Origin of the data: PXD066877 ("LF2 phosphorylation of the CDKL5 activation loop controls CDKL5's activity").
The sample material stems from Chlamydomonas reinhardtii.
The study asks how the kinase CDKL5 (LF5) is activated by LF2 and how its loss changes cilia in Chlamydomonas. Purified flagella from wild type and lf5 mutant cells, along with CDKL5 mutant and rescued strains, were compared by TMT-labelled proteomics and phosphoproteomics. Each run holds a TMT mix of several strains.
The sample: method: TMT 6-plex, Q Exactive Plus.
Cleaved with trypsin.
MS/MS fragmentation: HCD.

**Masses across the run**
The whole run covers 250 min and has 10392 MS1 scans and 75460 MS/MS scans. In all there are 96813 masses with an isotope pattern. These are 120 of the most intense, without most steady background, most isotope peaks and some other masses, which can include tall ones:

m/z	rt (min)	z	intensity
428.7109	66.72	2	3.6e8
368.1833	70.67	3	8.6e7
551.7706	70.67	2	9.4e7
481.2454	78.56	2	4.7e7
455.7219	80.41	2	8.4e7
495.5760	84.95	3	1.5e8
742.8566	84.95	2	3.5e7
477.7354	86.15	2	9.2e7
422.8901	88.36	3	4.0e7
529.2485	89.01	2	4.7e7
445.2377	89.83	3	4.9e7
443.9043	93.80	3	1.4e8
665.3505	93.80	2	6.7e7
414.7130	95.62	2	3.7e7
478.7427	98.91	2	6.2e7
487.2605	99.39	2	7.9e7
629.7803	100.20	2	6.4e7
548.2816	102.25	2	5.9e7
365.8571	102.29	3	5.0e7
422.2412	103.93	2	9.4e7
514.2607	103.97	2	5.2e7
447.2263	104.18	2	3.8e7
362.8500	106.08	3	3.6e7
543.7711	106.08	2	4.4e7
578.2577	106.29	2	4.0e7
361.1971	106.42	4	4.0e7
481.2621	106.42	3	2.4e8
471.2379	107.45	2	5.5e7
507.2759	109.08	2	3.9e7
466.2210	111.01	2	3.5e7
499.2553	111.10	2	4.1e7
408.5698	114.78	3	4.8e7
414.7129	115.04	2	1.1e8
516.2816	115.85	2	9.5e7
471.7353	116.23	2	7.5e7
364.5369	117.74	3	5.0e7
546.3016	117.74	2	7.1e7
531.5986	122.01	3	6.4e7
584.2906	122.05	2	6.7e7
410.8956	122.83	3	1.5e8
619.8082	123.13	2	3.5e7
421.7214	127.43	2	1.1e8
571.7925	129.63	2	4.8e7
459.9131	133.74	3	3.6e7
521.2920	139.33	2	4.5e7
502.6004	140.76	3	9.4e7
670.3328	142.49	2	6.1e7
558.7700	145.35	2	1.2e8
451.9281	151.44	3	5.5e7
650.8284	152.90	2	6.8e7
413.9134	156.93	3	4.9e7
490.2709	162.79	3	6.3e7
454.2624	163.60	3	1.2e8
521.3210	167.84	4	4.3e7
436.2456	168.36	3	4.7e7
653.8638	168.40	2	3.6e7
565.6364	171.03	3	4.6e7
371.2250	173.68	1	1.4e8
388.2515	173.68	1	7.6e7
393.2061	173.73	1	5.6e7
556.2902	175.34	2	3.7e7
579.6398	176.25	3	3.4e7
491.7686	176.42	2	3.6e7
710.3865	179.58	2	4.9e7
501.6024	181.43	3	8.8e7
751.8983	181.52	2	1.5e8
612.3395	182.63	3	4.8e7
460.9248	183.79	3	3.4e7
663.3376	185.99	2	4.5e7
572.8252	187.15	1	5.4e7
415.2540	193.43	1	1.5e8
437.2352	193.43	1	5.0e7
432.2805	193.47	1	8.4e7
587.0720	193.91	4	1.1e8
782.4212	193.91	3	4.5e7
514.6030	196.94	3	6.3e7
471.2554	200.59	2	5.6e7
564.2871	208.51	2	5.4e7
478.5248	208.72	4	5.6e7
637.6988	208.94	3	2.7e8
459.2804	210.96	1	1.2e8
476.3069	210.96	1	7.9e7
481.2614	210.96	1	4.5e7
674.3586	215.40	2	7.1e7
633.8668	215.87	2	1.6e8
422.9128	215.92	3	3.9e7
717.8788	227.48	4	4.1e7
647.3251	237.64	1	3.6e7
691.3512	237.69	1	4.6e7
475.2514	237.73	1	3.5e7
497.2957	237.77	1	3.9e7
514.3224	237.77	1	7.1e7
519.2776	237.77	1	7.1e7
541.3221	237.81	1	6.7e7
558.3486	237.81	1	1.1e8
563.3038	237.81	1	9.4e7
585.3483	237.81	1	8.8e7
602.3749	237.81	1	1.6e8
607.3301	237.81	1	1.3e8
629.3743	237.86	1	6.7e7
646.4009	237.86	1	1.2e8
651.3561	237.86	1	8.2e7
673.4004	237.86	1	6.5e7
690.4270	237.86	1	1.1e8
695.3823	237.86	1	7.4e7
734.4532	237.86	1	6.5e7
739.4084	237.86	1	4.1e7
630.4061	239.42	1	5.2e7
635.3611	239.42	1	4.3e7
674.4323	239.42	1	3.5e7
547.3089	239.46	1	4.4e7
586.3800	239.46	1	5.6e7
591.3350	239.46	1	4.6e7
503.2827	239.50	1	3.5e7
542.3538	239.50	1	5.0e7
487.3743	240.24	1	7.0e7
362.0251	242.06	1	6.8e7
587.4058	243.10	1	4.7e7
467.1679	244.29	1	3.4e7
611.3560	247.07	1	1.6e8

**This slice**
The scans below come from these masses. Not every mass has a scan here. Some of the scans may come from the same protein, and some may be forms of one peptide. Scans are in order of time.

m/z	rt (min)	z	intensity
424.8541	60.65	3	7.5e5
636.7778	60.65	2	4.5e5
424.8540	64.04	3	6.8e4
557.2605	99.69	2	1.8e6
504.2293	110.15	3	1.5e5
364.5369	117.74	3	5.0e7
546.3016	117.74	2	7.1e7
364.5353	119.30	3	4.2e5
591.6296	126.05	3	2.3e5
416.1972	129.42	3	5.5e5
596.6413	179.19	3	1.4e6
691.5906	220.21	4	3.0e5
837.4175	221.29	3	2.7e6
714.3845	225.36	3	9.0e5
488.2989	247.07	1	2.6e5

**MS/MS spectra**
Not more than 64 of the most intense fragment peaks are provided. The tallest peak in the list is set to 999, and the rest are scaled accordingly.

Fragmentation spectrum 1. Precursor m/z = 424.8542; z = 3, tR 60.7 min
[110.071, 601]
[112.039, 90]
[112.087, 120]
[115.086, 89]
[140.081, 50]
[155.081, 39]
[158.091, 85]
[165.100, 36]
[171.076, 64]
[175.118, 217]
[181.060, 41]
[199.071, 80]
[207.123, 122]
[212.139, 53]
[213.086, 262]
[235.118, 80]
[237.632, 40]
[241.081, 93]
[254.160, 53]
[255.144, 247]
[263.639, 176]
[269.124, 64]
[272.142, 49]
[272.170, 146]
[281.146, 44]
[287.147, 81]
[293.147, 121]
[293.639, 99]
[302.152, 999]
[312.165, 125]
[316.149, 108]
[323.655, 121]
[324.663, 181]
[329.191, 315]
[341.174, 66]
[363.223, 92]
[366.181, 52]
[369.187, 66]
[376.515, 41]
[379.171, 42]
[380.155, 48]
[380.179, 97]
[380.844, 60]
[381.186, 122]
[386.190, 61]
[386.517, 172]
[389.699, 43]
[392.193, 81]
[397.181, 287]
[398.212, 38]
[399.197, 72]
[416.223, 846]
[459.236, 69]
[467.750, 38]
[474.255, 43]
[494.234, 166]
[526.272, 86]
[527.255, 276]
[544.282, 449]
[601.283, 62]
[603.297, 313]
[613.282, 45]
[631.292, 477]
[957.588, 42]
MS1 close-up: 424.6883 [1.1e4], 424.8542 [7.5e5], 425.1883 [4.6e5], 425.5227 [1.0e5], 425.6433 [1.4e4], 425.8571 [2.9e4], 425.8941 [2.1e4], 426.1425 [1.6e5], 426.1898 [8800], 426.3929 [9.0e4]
Peak annotations: 110.071 imm H; 112.087 imm R-NH3; 155.081 int GP; 158.091 y1-NH3; 165.100 y3^2+; 175.118 y1; 207.123 int PH-CO; 235.118 int PH; 241.081 b2-H3PO4; 254.160 y2-H2O; 255.144 y2-NH3; 263.639 y5-H2O^2+; 272.170 y2; 312.165 y3-NH3; 316.149 b5-H3PO4^2+; 329.191 y3; 341.174 y6^2+; 380.179 b6-H3PO4^2+; 381.186 y7-NH3^2+; 389.699 y7^2+; 392.193 precursor-H3PO4^3+; 397.181 b3-H3PO4; 398.212 y4-H2O; 399.197 y4-NH3; 416.223 y4; 459.236 y8-NH3^2+; 467.750 y8^2+; 494.234 b4-H3PO4; 526.272 y5-H2O; 527.255 y5-NH3; 544.282 y5; 631.292 b5-H3PO4
Leading candidate: [+42.0106]-S[+79.9663]ERPHQSGPR (99%)

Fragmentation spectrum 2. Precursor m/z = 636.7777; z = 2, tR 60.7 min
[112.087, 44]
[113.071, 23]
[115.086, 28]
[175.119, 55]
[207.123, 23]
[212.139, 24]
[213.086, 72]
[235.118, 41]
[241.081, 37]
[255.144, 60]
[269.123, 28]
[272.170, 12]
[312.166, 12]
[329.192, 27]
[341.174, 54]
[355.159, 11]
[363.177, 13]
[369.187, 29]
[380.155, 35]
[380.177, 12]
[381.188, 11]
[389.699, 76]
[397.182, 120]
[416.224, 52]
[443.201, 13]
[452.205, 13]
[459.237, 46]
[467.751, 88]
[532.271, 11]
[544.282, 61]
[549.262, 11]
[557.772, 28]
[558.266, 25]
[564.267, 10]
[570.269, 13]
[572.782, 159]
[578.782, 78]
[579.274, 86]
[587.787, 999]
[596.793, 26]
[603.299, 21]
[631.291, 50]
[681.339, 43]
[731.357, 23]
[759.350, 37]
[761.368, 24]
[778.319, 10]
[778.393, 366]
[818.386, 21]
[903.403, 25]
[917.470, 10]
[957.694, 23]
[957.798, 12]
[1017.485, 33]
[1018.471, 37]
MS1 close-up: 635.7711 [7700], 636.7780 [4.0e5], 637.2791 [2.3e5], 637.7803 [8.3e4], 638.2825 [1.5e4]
Same neutral mass as scan 1, in a different charge state and at about the same time. Recurring here: that scan's y1, y2, y3, y4, y5, y6^2+, y7^2+ and y8^2+.
Peak annotations: 112.087 imm R-NH3; 175.119 y1; 207.123 int PH-CO; 235.118 int PH; 241.081 b2-H3PO4; 255.144 y2-NH3; 272.170 y2; 312.166 y3-NH3; 329.192 y3; 341.174 y6^2+; 363.177 int PHQ; 380.177 b6-H3PO4^2+; 381.188 y7-NH3^2+; 389.699 y7^2+; 397.182 b3-H3PO4; 416.224 y4; 452.205 b8-H3PO4^2+; 459.237 y8-NH3^2+; 467.751 y8^2+; 532.271 y9^2+; 544.282 y5; 587.787 precursor-H3PO4^2+; 631.291 b5-H3PO4; 681.339 y6; 759.350 b6-H3PO4; 761.368 y7-NH3; 778.393 y7; 903.403 b8-H3PO4; 917.470 y8-NH3
Leading candidate: [+42.0106]-S[+79.9663]ERPHQSGPR (99%)

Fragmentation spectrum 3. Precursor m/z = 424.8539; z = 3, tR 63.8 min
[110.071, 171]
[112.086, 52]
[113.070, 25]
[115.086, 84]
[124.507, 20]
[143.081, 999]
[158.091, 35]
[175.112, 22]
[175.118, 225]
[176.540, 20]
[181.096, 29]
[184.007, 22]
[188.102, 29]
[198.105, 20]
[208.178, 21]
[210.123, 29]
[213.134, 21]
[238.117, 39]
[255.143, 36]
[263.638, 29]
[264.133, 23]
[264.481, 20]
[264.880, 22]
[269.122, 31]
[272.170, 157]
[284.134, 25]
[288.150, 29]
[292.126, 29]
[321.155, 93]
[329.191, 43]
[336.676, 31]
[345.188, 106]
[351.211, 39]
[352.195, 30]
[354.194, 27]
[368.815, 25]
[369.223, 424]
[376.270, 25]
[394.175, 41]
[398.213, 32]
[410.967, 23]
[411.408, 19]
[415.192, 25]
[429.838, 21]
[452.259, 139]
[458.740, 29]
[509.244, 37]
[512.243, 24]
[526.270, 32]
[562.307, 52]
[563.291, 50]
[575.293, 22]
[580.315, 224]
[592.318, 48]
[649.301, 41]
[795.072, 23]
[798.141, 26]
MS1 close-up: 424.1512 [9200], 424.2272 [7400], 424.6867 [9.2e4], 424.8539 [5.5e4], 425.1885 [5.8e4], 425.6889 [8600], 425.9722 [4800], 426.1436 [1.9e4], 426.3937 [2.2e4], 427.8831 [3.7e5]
Same precursor as scan 1, but 3 min later. A modification may sit on another residue here, which would move the fragments between the two sites. Recurring here: that scan's y1, y2 and y3.
Peak annotations: 110.071 imm H; 112.086 imm R-NH3; 158.091 y1-NH3; 175.118 y1; 255.143 y2-NH3; 263.638 y5-H3PO4^2+; 272.170 y2; 329.191 y3; 398.213 y4-H3PO4; 415.192 b3; 458.740 y8-H3PO4^2+; 512.243 b4; 526.270 y5-H3PO4; 649.301 b5
Leading candidate: [+42.0106]-SERPHQS[+79.9663]GPR (99%)

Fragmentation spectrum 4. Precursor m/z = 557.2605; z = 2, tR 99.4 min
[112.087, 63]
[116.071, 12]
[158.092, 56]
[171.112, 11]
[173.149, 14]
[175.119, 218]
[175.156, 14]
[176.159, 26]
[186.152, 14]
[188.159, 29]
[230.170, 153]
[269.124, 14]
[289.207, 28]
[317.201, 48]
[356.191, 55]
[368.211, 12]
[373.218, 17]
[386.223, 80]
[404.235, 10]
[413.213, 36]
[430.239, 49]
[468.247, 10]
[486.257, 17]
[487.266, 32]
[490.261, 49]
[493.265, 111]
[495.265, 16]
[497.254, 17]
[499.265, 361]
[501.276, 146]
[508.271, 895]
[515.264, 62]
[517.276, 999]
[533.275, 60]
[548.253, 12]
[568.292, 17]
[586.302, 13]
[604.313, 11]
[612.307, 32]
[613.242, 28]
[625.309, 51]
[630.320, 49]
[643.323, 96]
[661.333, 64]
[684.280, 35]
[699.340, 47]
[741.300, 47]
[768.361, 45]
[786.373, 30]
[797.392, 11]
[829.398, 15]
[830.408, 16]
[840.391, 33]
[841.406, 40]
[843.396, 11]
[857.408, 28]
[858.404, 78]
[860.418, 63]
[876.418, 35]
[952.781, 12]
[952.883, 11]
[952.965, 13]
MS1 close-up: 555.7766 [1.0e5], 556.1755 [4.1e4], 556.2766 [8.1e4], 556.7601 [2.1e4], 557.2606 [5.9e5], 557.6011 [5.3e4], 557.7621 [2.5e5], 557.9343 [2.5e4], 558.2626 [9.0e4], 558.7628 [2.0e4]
Peak annotations: 112.087 imm R-NH3; 158.092 y1-NH3; 175.119 y1; 230.170 cleaved tag; 289.207 a1; 317.201 b1; 356.191 y3-NH3; 373.218 y3; 386.223 b2-H3PO4; 413.213 y4-NH3; 430.239 y4; 501.276 y5; 508.271 precursor-H3PO4^2+; 515.264 b3-H3PO4; 548.253 precursor-H2O^2+; 586.302 b4-H3PO4; 612.307 y6-H2O; 613.242 b3; 630.320 y6; 643.323 b5-H3PO4; 684.280 b4; 699.340 y7-H3PO4; 741.300 b5
Leading candidate: [+229.1629]-SS[+79.9663]EAGPTR (98%)

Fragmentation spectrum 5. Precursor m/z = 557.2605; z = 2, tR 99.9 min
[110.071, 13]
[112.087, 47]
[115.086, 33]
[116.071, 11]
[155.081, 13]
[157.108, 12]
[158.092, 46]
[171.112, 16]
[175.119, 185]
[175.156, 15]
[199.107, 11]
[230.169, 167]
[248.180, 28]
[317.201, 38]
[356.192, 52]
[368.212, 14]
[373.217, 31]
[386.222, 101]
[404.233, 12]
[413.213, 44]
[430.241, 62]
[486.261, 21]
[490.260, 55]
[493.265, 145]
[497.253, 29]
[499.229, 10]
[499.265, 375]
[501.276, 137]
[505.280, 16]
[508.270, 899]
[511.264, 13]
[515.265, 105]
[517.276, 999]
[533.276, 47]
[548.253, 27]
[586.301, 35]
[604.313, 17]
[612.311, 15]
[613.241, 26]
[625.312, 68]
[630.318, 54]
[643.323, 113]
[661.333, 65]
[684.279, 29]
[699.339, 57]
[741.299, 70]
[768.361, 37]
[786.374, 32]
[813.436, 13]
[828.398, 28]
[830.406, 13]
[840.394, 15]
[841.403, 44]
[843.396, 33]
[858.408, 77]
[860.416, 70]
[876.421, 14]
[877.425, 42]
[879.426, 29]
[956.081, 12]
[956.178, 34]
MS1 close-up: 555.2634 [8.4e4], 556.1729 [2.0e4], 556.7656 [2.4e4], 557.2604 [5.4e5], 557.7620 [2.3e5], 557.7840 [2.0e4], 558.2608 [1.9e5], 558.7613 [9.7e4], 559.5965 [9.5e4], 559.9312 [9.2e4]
The same precursor as scan 4. Shared peaks include scan 4's b3, b4, b5, y1, y3, y4, y5 and y6.
Peak annotations: 112.087 imm R-NH3; 155.081 int GP; 157.108 y1-H2O; 158.092 y1-NH3; 171.112 int PT-CO; 175.119 y1; 199.107 int PT; 230.169 cleaved tag; 317.201 b1; 356.192 y3-NH3; 373.217 y3; 386.222 b2-H3PO4; 413.213 y4-NH3; 430.241 y4; 501.276 y5; 508.270 precursor-H3PO4^2+; 515.265 b3-H3PO4; 548.253 precursor-H2O^2+; 586.301 b4-H3PO4; 612.311 y6-H2O; 613.241 b3; 630.318 y6; 643.323 b5-H3PO4; 684.279 b4; 699.339 y7-H3PO4; 741.299 b5
Leading candidate: [+229.1629]-SS[+79.9663]EAGPTR (99%)

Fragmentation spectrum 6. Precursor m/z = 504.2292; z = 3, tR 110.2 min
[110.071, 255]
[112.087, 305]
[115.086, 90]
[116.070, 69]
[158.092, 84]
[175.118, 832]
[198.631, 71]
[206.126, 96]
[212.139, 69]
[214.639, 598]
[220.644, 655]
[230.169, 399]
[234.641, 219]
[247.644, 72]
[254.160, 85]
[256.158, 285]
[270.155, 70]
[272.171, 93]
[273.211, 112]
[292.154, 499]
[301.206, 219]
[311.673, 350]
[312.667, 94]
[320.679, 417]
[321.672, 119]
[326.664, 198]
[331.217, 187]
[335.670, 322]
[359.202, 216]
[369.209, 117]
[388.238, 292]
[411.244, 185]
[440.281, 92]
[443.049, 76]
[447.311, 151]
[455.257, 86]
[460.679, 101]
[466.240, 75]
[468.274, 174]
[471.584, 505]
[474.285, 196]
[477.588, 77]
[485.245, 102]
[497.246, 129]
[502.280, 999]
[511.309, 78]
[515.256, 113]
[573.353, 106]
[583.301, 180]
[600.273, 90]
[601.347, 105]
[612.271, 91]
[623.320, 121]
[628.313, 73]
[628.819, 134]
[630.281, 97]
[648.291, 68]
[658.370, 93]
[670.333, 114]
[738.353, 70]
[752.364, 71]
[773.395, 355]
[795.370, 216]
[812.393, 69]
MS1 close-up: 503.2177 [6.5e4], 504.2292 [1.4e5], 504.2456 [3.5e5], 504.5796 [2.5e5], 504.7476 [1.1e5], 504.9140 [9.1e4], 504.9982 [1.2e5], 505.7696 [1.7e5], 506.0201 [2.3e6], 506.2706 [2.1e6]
Peak annotations: 110.071 imm H; 112.087 imm R-NH3; 158.092 y1-NH3; 175.118 y1; 230.169 cleaved tag; 234.641 b2^2+; 292.154 b3^2+; 326.664 b4-H2O^2+; 331.217 b1; 335.670 b4^2+; 359.202 y3; 440.281 a2; 468.274 b2; 515.256 y5-H3PO4; 583.301 b3; 630.281 y6-H3PO4; 670.333 b4
Leading candidate: [+229.1629]-THDSIDSS[+79.9663]PSR (60%); alternatively [+229.1629]-THDSIDS[+79.9663]SPSR (30%); alternatively [+229.1629]-THDS[+79.9663]IDSSPSR (5%)

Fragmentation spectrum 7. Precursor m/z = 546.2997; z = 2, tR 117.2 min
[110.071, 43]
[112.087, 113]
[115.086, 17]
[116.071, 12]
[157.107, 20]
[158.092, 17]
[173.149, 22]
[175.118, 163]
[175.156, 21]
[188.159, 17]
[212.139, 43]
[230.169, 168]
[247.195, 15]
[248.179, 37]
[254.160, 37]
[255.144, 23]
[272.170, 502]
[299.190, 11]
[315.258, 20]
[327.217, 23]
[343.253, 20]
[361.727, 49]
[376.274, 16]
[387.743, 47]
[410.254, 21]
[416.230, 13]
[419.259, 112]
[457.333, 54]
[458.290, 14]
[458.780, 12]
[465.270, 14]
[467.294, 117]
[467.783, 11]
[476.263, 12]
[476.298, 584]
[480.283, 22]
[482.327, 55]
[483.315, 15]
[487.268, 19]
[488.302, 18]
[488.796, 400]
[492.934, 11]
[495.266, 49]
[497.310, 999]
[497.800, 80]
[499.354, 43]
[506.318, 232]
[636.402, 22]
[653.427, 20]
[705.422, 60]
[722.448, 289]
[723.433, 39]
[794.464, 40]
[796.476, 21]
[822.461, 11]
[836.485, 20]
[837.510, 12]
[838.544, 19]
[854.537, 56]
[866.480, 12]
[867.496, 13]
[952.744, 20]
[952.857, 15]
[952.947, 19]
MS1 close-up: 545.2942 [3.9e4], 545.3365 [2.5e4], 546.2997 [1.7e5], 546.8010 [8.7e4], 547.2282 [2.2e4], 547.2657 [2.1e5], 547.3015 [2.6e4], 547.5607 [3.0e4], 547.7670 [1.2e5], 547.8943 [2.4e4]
Peak annotations: 112.087 imm R-NH3; 157.107 y1-H2O; 158.092 y1-NH3; 175.118 y1; 230.169 cleaved tag; 254.160 y2-H2O; 255.144 y2-NH3; 272.170 y2; 315.258 a1; 327.217 b4^2+; 343.253 b1; 361.727 b5-H3PO4^2+; 410.254 b6-H3PO4^2+; 482.327 b2-NH3; 495.266 y5-H3PO4; 497.310 precursor-H3PO4^2+; 499.354 b2; 636.402 b4-NH3; 653.427 b4; 722.448 b5-H3PO4
Leading candidate: [+229.1629]-LRPGS[+79.9663]PR (98%)

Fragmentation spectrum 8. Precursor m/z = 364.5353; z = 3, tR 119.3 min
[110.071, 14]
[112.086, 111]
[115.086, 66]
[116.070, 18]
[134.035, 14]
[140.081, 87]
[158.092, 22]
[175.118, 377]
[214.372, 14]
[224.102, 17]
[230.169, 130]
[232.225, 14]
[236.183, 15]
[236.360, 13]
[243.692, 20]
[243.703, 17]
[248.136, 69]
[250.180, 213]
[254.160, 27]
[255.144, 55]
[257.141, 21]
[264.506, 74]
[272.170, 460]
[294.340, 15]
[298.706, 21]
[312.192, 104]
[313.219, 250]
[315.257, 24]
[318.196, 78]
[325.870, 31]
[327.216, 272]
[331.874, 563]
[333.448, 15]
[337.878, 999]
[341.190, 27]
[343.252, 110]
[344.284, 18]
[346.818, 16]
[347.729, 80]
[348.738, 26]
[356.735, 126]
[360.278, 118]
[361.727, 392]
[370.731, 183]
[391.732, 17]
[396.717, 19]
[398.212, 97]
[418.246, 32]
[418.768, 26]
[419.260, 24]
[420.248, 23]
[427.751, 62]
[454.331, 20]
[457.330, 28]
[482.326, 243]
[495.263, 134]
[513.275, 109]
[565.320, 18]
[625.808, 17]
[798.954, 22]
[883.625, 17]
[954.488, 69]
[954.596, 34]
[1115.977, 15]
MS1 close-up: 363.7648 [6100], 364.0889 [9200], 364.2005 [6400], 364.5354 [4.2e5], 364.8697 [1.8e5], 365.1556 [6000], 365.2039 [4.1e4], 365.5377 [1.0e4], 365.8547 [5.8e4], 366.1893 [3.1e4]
Same neutral mass as scan 7, in a different charge state, but 2 min later. The peaks in common include that scan's b1, b4^2+, y1 and y2.
Peak annotations: 112.086 imm R-NH3; 158.092 y1-NH3; 175.118 y1; 230.169 cleaved tag; 248.136 y5-H3PO4^2+; 250.180 b2^2+; 254.160 y2-H2O; 255.144 y2-NH3; 272.170 y2; 298.706 b3^2+; 315.257 a1; 327.216 b4^2+; 331.874 precursor-H3PO4^3+; 341.190 y3-H3PO4; 343.252 b1; 361.727 b5-H3PO4^2+; 398.212 y4-H3PO4; 482.326 b2-NH3; 495.263 y5-H3PO4
Leading candidate: [+229.1629]-LRPGS[+79.9663]PR (99%)

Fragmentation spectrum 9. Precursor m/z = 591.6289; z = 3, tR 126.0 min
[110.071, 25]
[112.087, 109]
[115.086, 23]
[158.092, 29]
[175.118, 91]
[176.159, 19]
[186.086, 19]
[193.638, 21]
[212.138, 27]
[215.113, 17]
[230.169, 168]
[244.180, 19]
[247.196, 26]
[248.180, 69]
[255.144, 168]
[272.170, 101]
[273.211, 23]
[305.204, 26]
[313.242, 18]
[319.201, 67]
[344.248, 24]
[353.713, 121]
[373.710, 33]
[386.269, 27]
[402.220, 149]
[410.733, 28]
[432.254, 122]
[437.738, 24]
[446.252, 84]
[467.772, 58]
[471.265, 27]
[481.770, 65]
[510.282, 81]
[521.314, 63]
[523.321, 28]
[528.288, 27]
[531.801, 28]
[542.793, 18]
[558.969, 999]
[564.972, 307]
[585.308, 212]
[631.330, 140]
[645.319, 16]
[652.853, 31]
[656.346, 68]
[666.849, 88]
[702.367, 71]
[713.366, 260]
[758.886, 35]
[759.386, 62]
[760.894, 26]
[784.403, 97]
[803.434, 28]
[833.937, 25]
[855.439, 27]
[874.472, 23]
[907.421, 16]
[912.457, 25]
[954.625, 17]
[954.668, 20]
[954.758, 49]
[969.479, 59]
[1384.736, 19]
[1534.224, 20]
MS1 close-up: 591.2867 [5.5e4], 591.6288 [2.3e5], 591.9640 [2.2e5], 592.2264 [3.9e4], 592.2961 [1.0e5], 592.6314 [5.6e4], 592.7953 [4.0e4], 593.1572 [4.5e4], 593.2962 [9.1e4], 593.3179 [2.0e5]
Peak annotations: 112.087 imm R-NH3; 158.092 y1-NH3; 175.118 y1; 186.086 int GGA; 193.638 b1^2+; 230.169 cleaved tag; 255.144 y2-NH3; 272.170 y2; 319.201 b4^2+; 353.713 b5-H3PO4^2+; 386.269 b1; 410.733 b7-H3PO4^2+; 446.252 b8-H3PO4^2+; 471.265 y5; 481.770 b9-H3PO4^2+; 510.282 b10-H3PO4^2+; 523.321 b3-NH3; 528.288 y6; 558.969 precursor-H3PO4^3+; 585.308 y7; 631.330 b14-H3PO4^2+; 645.319 y17-H3PO4^2+; 656.346 y8; 666.849 b15-H3PO4^2+; 702.367 b16-H3PO4^2+; 713.366 y9; 784.403 y10; 855.439 y11; 912.457 y12; 969.479 y13
Leading candidate: [+229.1629]-RPGPS[+79.9663]GGAAGAGGGAAPR (99%)

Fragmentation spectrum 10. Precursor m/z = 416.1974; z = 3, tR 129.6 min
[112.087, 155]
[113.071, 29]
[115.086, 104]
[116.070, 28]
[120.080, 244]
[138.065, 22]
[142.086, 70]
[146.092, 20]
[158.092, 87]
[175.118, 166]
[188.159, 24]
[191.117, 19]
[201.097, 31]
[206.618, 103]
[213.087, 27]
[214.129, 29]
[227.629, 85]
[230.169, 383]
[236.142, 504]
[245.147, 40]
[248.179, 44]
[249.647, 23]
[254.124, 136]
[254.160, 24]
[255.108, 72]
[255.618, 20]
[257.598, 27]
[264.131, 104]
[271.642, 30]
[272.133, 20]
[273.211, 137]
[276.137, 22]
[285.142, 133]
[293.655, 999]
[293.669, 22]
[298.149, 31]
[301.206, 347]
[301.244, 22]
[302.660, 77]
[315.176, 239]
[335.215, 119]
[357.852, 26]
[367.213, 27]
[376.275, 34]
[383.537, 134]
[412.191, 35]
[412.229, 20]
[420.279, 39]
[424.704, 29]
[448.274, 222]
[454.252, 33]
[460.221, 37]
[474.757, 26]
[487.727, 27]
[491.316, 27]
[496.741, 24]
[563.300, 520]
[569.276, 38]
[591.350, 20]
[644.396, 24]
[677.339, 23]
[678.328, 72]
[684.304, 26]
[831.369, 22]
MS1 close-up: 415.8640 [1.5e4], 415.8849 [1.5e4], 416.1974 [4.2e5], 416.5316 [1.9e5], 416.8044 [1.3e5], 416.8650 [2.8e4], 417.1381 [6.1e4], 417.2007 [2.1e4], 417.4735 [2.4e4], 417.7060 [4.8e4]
Peak annotations: 112.087 imm R-NH3; 120.080 imm F; 158.092 y1-NH3; 175.118 y1; 214.129 int RG; 230.169 cleaved tag; 236.142 y4-H3PO4^2+; 272.133 int DR; 273.211 a1; 293.655 y5-H3PO4^2+; 301.206 b1; 315.176 y3-H3PO4; 383.537 precursor-H3PO4^3+; 420.279 a2; 424.704 y7-H3PO4^2+; 448.274 b2; 563.300 b3; 678.328 b4
Leading candidate: [+229.1629]-AFDDRGT[+79.9663]R (80%); alternatively none of these (20%)

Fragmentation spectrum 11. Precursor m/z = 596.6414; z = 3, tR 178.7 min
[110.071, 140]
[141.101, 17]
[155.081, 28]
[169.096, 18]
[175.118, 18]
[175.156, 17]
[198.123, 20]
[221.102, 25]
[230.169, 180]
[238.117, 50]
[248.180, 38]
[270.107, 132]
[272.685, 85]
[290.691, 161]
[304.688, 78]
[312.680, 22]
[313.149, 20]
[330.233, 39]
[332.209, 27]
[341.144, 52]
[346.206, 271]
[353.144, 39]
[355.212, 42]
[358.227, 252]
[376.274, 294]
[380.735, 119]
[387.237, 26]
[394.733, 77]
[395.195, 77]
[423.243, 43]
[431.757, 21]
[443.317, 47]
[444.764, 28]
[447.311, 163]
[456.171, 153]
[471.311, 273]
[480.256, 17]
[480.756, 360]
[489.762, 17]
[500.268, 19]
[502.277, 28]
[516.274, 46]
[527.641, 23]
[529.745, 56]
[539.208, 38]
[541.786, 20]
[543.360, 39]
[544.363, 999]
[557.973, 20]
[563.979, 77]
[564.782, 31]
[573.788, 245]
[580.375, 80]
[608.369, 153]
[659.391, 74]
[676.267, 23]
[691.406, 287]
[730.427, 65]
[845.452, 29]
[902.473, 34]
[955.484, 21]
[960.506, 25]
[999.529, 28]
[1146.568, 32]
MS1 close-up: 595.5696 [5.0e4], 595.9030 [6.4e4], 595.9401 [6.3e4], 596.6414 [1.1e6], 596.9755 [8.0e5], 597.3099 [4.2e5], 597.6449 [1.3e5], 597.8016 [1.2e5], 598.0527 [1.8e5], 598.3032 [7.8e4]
Peak annotations: 110.071 imm H; 141.101 int PA-CO; 155.081 int PG; 169.096 int PA; 230.169 cleaved tag; 270.107 int PGD; 272.685 y3^2+; 304.688 b3^2+; 330.233 a1; 341.144 int PGDA; 346.206 b4-H3PO4^2+; 358.227 b1; 376.274 y1; 394.733 b5-H3PO4^2+; 395.195 b4^2+; 423.243 b6-H3PO4^2+; 443.317 a2; 447.311 y2; 456.171 int PGDAD; 471.311 b2; 480.756 b7-H3PO4^2+; 500.268 y8^2+; 516.274 b8-H3PO4^2+; 529.745 b7^2+; 541.786 y9-H3PO4^2+; 544.363 y3; 563.979 precursor-H3PO4^3+; 573.788 b9-H3PO4^2+; 580.375 a3; 608.369 b3; 659.391 y4; 691.406 b4-H3PO4; 730.427 y5; 845.452 y6; 902.473 y7; 960.506 b7-H3PO4; 999.529 y8; 1146.568 b9-H3PO4
Leading candidate: [+229.1629]-QLHT[+79.9663]PGDADPAK[+229.1629] (99%)

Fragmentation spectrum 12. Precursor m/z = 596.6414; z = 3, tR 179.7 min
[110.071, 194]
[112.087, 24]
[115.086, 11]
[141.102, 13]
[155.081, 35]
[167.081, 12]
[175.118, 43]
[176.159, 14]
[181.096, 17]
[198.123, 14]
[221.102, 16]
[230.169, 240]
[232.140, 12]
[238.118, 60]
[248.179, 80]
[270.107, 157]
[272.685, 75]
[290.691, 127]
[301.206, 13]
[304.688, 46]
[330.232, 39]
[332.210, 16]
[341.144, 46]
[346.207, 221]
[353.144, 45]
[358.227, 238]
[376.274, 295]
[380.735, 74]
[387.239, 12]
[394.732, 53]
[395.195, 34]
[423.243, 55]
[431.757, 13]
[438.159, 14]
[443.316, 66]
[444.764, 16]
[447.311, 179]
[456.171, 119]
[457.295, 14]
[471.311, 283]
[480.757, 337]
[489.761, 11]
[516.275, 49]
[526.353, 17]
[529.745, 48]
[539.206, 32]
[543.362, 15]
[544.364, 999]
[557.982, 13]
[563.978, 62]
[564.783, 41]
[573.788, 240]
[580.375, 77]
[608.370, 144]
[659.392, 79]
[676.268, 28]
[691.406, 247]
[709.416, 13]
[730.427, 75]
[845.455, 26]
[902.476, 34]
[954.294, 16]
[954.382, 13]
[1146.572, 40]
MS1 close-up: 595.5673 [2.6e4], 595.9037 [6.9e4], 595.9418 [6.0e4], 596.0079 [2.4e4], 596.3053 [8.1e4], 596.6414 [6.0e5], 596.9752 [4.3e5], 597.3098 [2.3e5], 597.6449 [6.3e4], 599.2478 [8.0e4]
Same precursor as scan 11. Shared peaks include that scan's y1, y2, y3, y3^2+, y4, y5, y6 and y7.
Peak annotations: 110.071 imm H; 155.081 int PG; 230.169 cleaved tag; 270.107 int PGD; 272.685 y3^2+; 304.688 b3^2+; 330.232 a1; 341.144 int PGDA; 346.207 b4-H3PO4^2+; 358.227 b1; 376.274 y1; 394.732 b5-H3PO4^2+; 395.195 b4^2+; 423.243 b6-H3PO4^2+; 443.316 a2; 447.311 y2; 456.171 int PGDAD; 471.311 b2; 480.757 b7-H3PO4^2+; 516.275 b8-H3PO4^2+; 526.353 y3-H2O; 529.745 b7^2+; 544.364 y3; 563.978 precursor-H3PO4^3+; 573.788 b9-H3PO4^2+; 580.375 a3; 608.370 b3; 659.392 y4; 691.406 b4-H3PO4; 730.427 y5; 845.455 y6; 902.476 y7; 1146.572 b9-H3PO4
Leading candidate: [+229.1629]-QLHT[+79.9663]PGDADPAK[+229.1629] (99%)

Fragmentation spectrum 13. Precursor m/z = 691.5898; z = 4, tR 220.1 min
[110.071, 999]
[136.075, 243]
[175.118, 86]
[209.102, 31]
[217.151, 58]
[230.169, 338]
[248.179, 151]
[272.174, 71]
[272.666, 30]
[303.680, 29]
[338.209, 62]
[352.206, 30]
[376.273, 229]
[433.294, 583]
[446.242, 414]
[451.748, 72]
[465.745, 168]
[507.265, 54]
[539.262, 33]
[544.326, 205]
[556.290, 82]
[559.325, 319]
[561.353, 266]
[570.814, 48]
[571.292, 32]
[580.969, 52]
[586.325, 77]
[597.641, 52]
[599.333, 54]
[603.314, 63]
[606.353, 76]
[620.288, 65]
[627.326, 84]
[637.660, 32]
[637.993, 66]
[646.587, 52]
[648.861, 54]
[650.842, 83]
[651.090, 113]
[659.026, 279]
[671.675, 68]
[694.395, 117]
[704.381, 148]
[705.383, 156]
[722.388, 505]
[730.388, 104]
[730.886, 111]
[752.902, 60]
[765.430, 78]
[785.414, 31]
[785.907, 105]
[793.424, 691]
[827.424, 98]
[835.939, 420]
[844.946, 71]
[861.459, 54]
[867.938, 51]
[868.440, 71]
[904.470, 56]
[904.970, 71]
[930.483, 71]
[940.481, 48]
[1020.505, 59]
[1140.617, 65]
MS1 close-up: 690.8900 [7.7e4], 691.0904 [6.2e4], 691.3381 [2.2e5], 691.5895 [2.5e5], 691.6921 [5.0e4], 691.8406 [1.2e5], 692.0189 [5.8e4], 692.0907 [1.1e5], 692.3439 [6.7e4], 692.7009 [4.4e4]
Peak annotations: 110.071 imm H; 136.075 imm Y; 209.102 int AH; 217.151 y2^2+; 230.169 cleaved tag; 272.666 y3-NH3^2+; 376.273 y1; 433.294 y2; 446.242 b2; 465.745 b6^2+; 539.262 b7^2+; 544.326 y3-NH3; 559.325 b3; 561.353 y3; 570.814 y9-H3PO4^2+; 648.861 y10-H3PO4^2+; 694.395 a4; 704.381 b4-H2O; 705.383 b4-H2O 13C; 722.388 b4; 730.388 y5-NH3; 765.430 a5; 793.424 b5; 861.459 y6; 867.938 b12^2+; 868.440 b12^2+ 13C; 930.483 b6; 1140.617 y9-H3PO4
Leading candidate: [+229.1629]-TDLYAHM[+15.9949]QYRPLS[+79.9663]NGEQGK[+229.1629] as its M+1 isotope (98%)

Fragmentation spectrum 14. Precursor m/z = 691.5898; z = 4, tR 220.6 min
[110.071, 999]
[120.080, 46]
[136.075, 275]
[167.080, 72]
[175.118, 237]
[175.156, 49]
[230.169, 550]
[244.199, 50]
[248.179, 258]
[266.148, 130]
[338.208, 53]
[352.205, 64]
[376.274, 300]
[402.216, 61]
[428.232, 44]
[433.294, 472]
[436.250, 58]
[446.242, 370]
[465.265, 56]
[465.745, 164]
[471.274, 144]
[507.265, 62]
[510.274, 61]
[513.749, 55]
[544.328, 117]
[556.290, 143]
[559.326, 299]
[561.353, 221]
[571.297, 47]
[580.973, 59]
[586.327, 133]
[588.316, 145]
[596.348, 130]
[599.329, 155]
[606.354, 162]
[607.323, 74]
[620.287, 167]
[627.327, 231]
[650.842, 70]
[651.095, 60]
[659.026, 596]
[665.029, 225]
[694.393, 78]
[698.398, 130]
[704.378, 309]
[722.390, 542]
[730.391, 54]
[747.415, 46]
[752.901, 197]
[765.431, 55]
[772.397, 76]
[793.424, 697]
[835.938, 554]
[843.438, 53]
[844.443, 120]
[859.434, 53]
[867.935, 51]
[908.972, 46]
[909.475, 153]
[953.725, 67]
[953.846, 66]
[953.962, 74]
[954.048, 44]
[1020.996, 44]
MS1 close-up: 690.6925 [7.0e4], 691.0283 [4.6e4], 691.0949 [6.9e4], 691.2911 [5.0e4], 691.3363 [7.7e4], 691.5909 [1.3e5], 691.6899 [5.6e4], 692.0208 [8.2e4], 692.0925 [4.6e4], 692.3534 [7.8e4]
Peak annotations: 110.071 imm H; 136.075 imm Y; 230.169 cleaved tag; 376.274 y1; 428.232 b2-H2O; 433.294 y2; 446.242 b2; 465.745 b6^2+; 544.328 y3-NH3; 559.326 b3; 561.353 y3; 694.393 a4; 704.378 b4-H2O; 722.390 b4; 730.391 y5-NH3; 747.415 y5; 765.431 a5; 793.424 b5; 859.434 b12-NH3^2+; 867.935 b12^2+
Leading candidate: [+229.1629]-TDLYAHM[+15.9949]QYRPLS[+79.9663]NGEQGK[+229.1629] as its M+1 isotope (75%); alternatively [+229.1629]-TDLYAHM[+15.9949]QYRPLS[+79.9663]N[+0.9840]GEQGK[+229.1629] (15%)

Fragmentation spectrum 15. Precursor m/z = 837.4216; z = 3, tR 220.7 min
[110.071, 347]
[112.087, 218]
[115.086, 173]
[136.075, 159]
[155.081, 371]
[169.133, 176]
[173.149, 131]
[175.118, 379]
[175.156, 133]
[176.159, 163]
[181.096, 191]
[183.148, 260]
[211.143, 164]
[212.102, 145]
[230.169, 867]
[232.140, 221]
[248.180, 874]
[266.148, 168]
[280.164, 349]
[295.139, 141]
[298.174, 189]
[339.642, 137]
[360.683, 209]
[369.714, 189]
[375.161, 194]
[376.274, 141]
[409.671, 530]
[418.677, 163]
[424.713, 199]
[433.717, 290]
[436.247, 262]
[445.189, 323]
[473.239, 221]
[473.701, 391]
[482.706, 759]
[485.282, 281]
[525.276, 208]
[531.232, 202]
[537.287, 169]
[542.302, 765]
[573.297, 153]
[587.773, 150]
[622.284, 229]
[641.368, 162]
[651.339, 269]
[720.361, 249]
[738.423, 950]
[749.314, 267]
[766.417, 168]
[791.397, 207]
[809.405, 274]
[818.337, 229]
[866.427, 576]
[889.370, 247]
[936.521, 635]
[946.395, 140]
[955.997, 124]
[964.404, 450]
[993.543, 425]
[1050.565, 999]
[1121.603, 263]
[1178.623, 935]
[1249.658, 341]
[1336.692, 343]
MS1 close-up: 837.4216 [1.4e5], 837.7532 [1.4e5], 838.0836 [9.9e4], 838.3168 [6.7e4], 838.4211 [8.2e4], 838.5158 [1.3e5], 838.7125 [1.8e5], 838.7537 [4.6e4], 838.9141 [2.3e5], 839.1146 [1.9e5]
Peak annotations: 110.071 imm H; 112.087 imm R-NH3; 155.081 int GP; 175.118 y1; 183.148 int PL-CO; 211.143 int PL; 212.102 int GGP; 230.169 cleaved tag; 232.140 y2; 280.164 int PLS-H2O; 298.174 int PLS; 339.642 b4^2+; 369.714 y8^2+; 375.161 b5^2+; 409.671 b6-H2O^2+; 418.677 b6^2+; 433.717 b8-H3PO4^2+; 436.247 b2-H2O; 445.189 b7-H2O^2+; 473.701 b8-H2O^2+; 482.706 b8^2+; 485.282 y5; 525.276 y6-NH3; 531.232 b9^2+; 542.302 y6; 587.773 b10^2+; 622.284 b11-H2O^2+; 641.368 y7; 651.339 b5-H3PO4; 738.423 y8; 749.314 b5; 809.405 b7-H3PO4; 818.337 b6-H2O; 866.427 b8-H3PO4; 889.370 b7-H2O; 936.521 y10; 946.395 b8-H2O; 964.404 b8; 993.543 y11; 1050.565 y12; 1121.603 y13; 1178.623 y14; 1249.658 y15; 1336.692 y16
Leading candidate: [+229.1629]-SHS[+79.9663]GASAGPLSAGAGGPTPVGPGVGR (55%); alternatively [+229.1629]-S[+79.9663]HSGASAGPLSAGAGGPTPVGPGVGR (35%)

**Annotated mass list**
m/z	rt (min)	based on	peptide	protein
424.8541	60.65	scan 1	[+42.0106]-S[+79.9663]ERPHQSGPR	Uncharacterized protein (A0A2K3CXB9)
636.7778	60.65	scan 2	[+42.0106]-S[+79.9663]ERPHQSGPR	Uncharacterized protein (A0A2K3CXB9)
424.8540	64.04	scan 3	[+42.0106]-SERPHQS[+79.9663]GPR	Uncharacterized protein (A0A2K3CXB9)
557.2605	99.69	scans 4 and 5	[+229.1629]-SS[+79.9663]EAGPTR	Uncharacterized protein (A0A2K3CXB9)
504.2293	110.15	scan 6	[+229.1629]-THDSIDSS[+79.9663]PSR (site uncertain)	UBX domain-containing protein (A0A2K3DQG3)
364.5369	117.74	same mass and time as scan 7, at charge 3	[+229.1629]-LRPGS[+79.9663]PR	Uncharacterized protein (A0A2K3CXB9)
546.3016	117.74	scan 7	[+229.1629]-LRPGS[+79.9663]PR	Uncharacterized protein (A0A2K3CXB9)
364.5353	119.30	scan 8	[+229.1629]-LRPGS[+79.9663]PR	Uncharacterized protein (A0A2K3CXB9)
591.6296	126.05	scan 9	[+229.1629]-RPGPS[+79.9663]GGAAGAGGGAAPR	UBX domain-containing protein (A0A2K3DQG3)
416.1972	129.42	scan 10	[+229.1629]-AFDDRGT[+79.9663]R (uncertain)	Uncharacterized protein (A0A2K3CXB9), if the peptide is right
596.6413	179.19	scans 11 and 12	[+229.1629]-QLHT[+79.9663]PGDADPAK[+229.1629]	Uncharacterized protein (A0A2K3CXB9)
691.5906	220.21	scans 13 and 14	[+229.1629]-TDLYAHM[+15.9949]QYRPLS[+79.9663]NGEQGK[+229.1629] as its M+1 isotope	Uncharacterized protein (A0A2K3CXB9)
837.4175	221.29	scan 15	[+229.1629]-SHS[+79.9663]GASAGPLSAGAGGPTPVGPGVGR (site uncertain)	UBX domain-containing protein (A0A2K3DQG3)
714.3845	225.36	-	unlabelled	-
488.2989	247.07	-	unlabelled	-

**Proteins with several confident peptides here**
- Scans 1, 2, 3, 4, 5, 7, 8, 11, 12, 13 and 14: 5 peptides of Uncharacterized protein (CHLRE_14g612250v5, A0A2K3CXB9). These scans cover residues 2-11, 106-113, 117-123, 339-357 and 372-383 of its 421 residues. Scan 10 may belong here too.
- Scans 6, 9 and 15: 3 peptides of UBX domain-containing protein (CHLRE_06g293900v5, A0A2K3DQG3). These scans cover residues 225-250 and 468-496 of its 684 residues.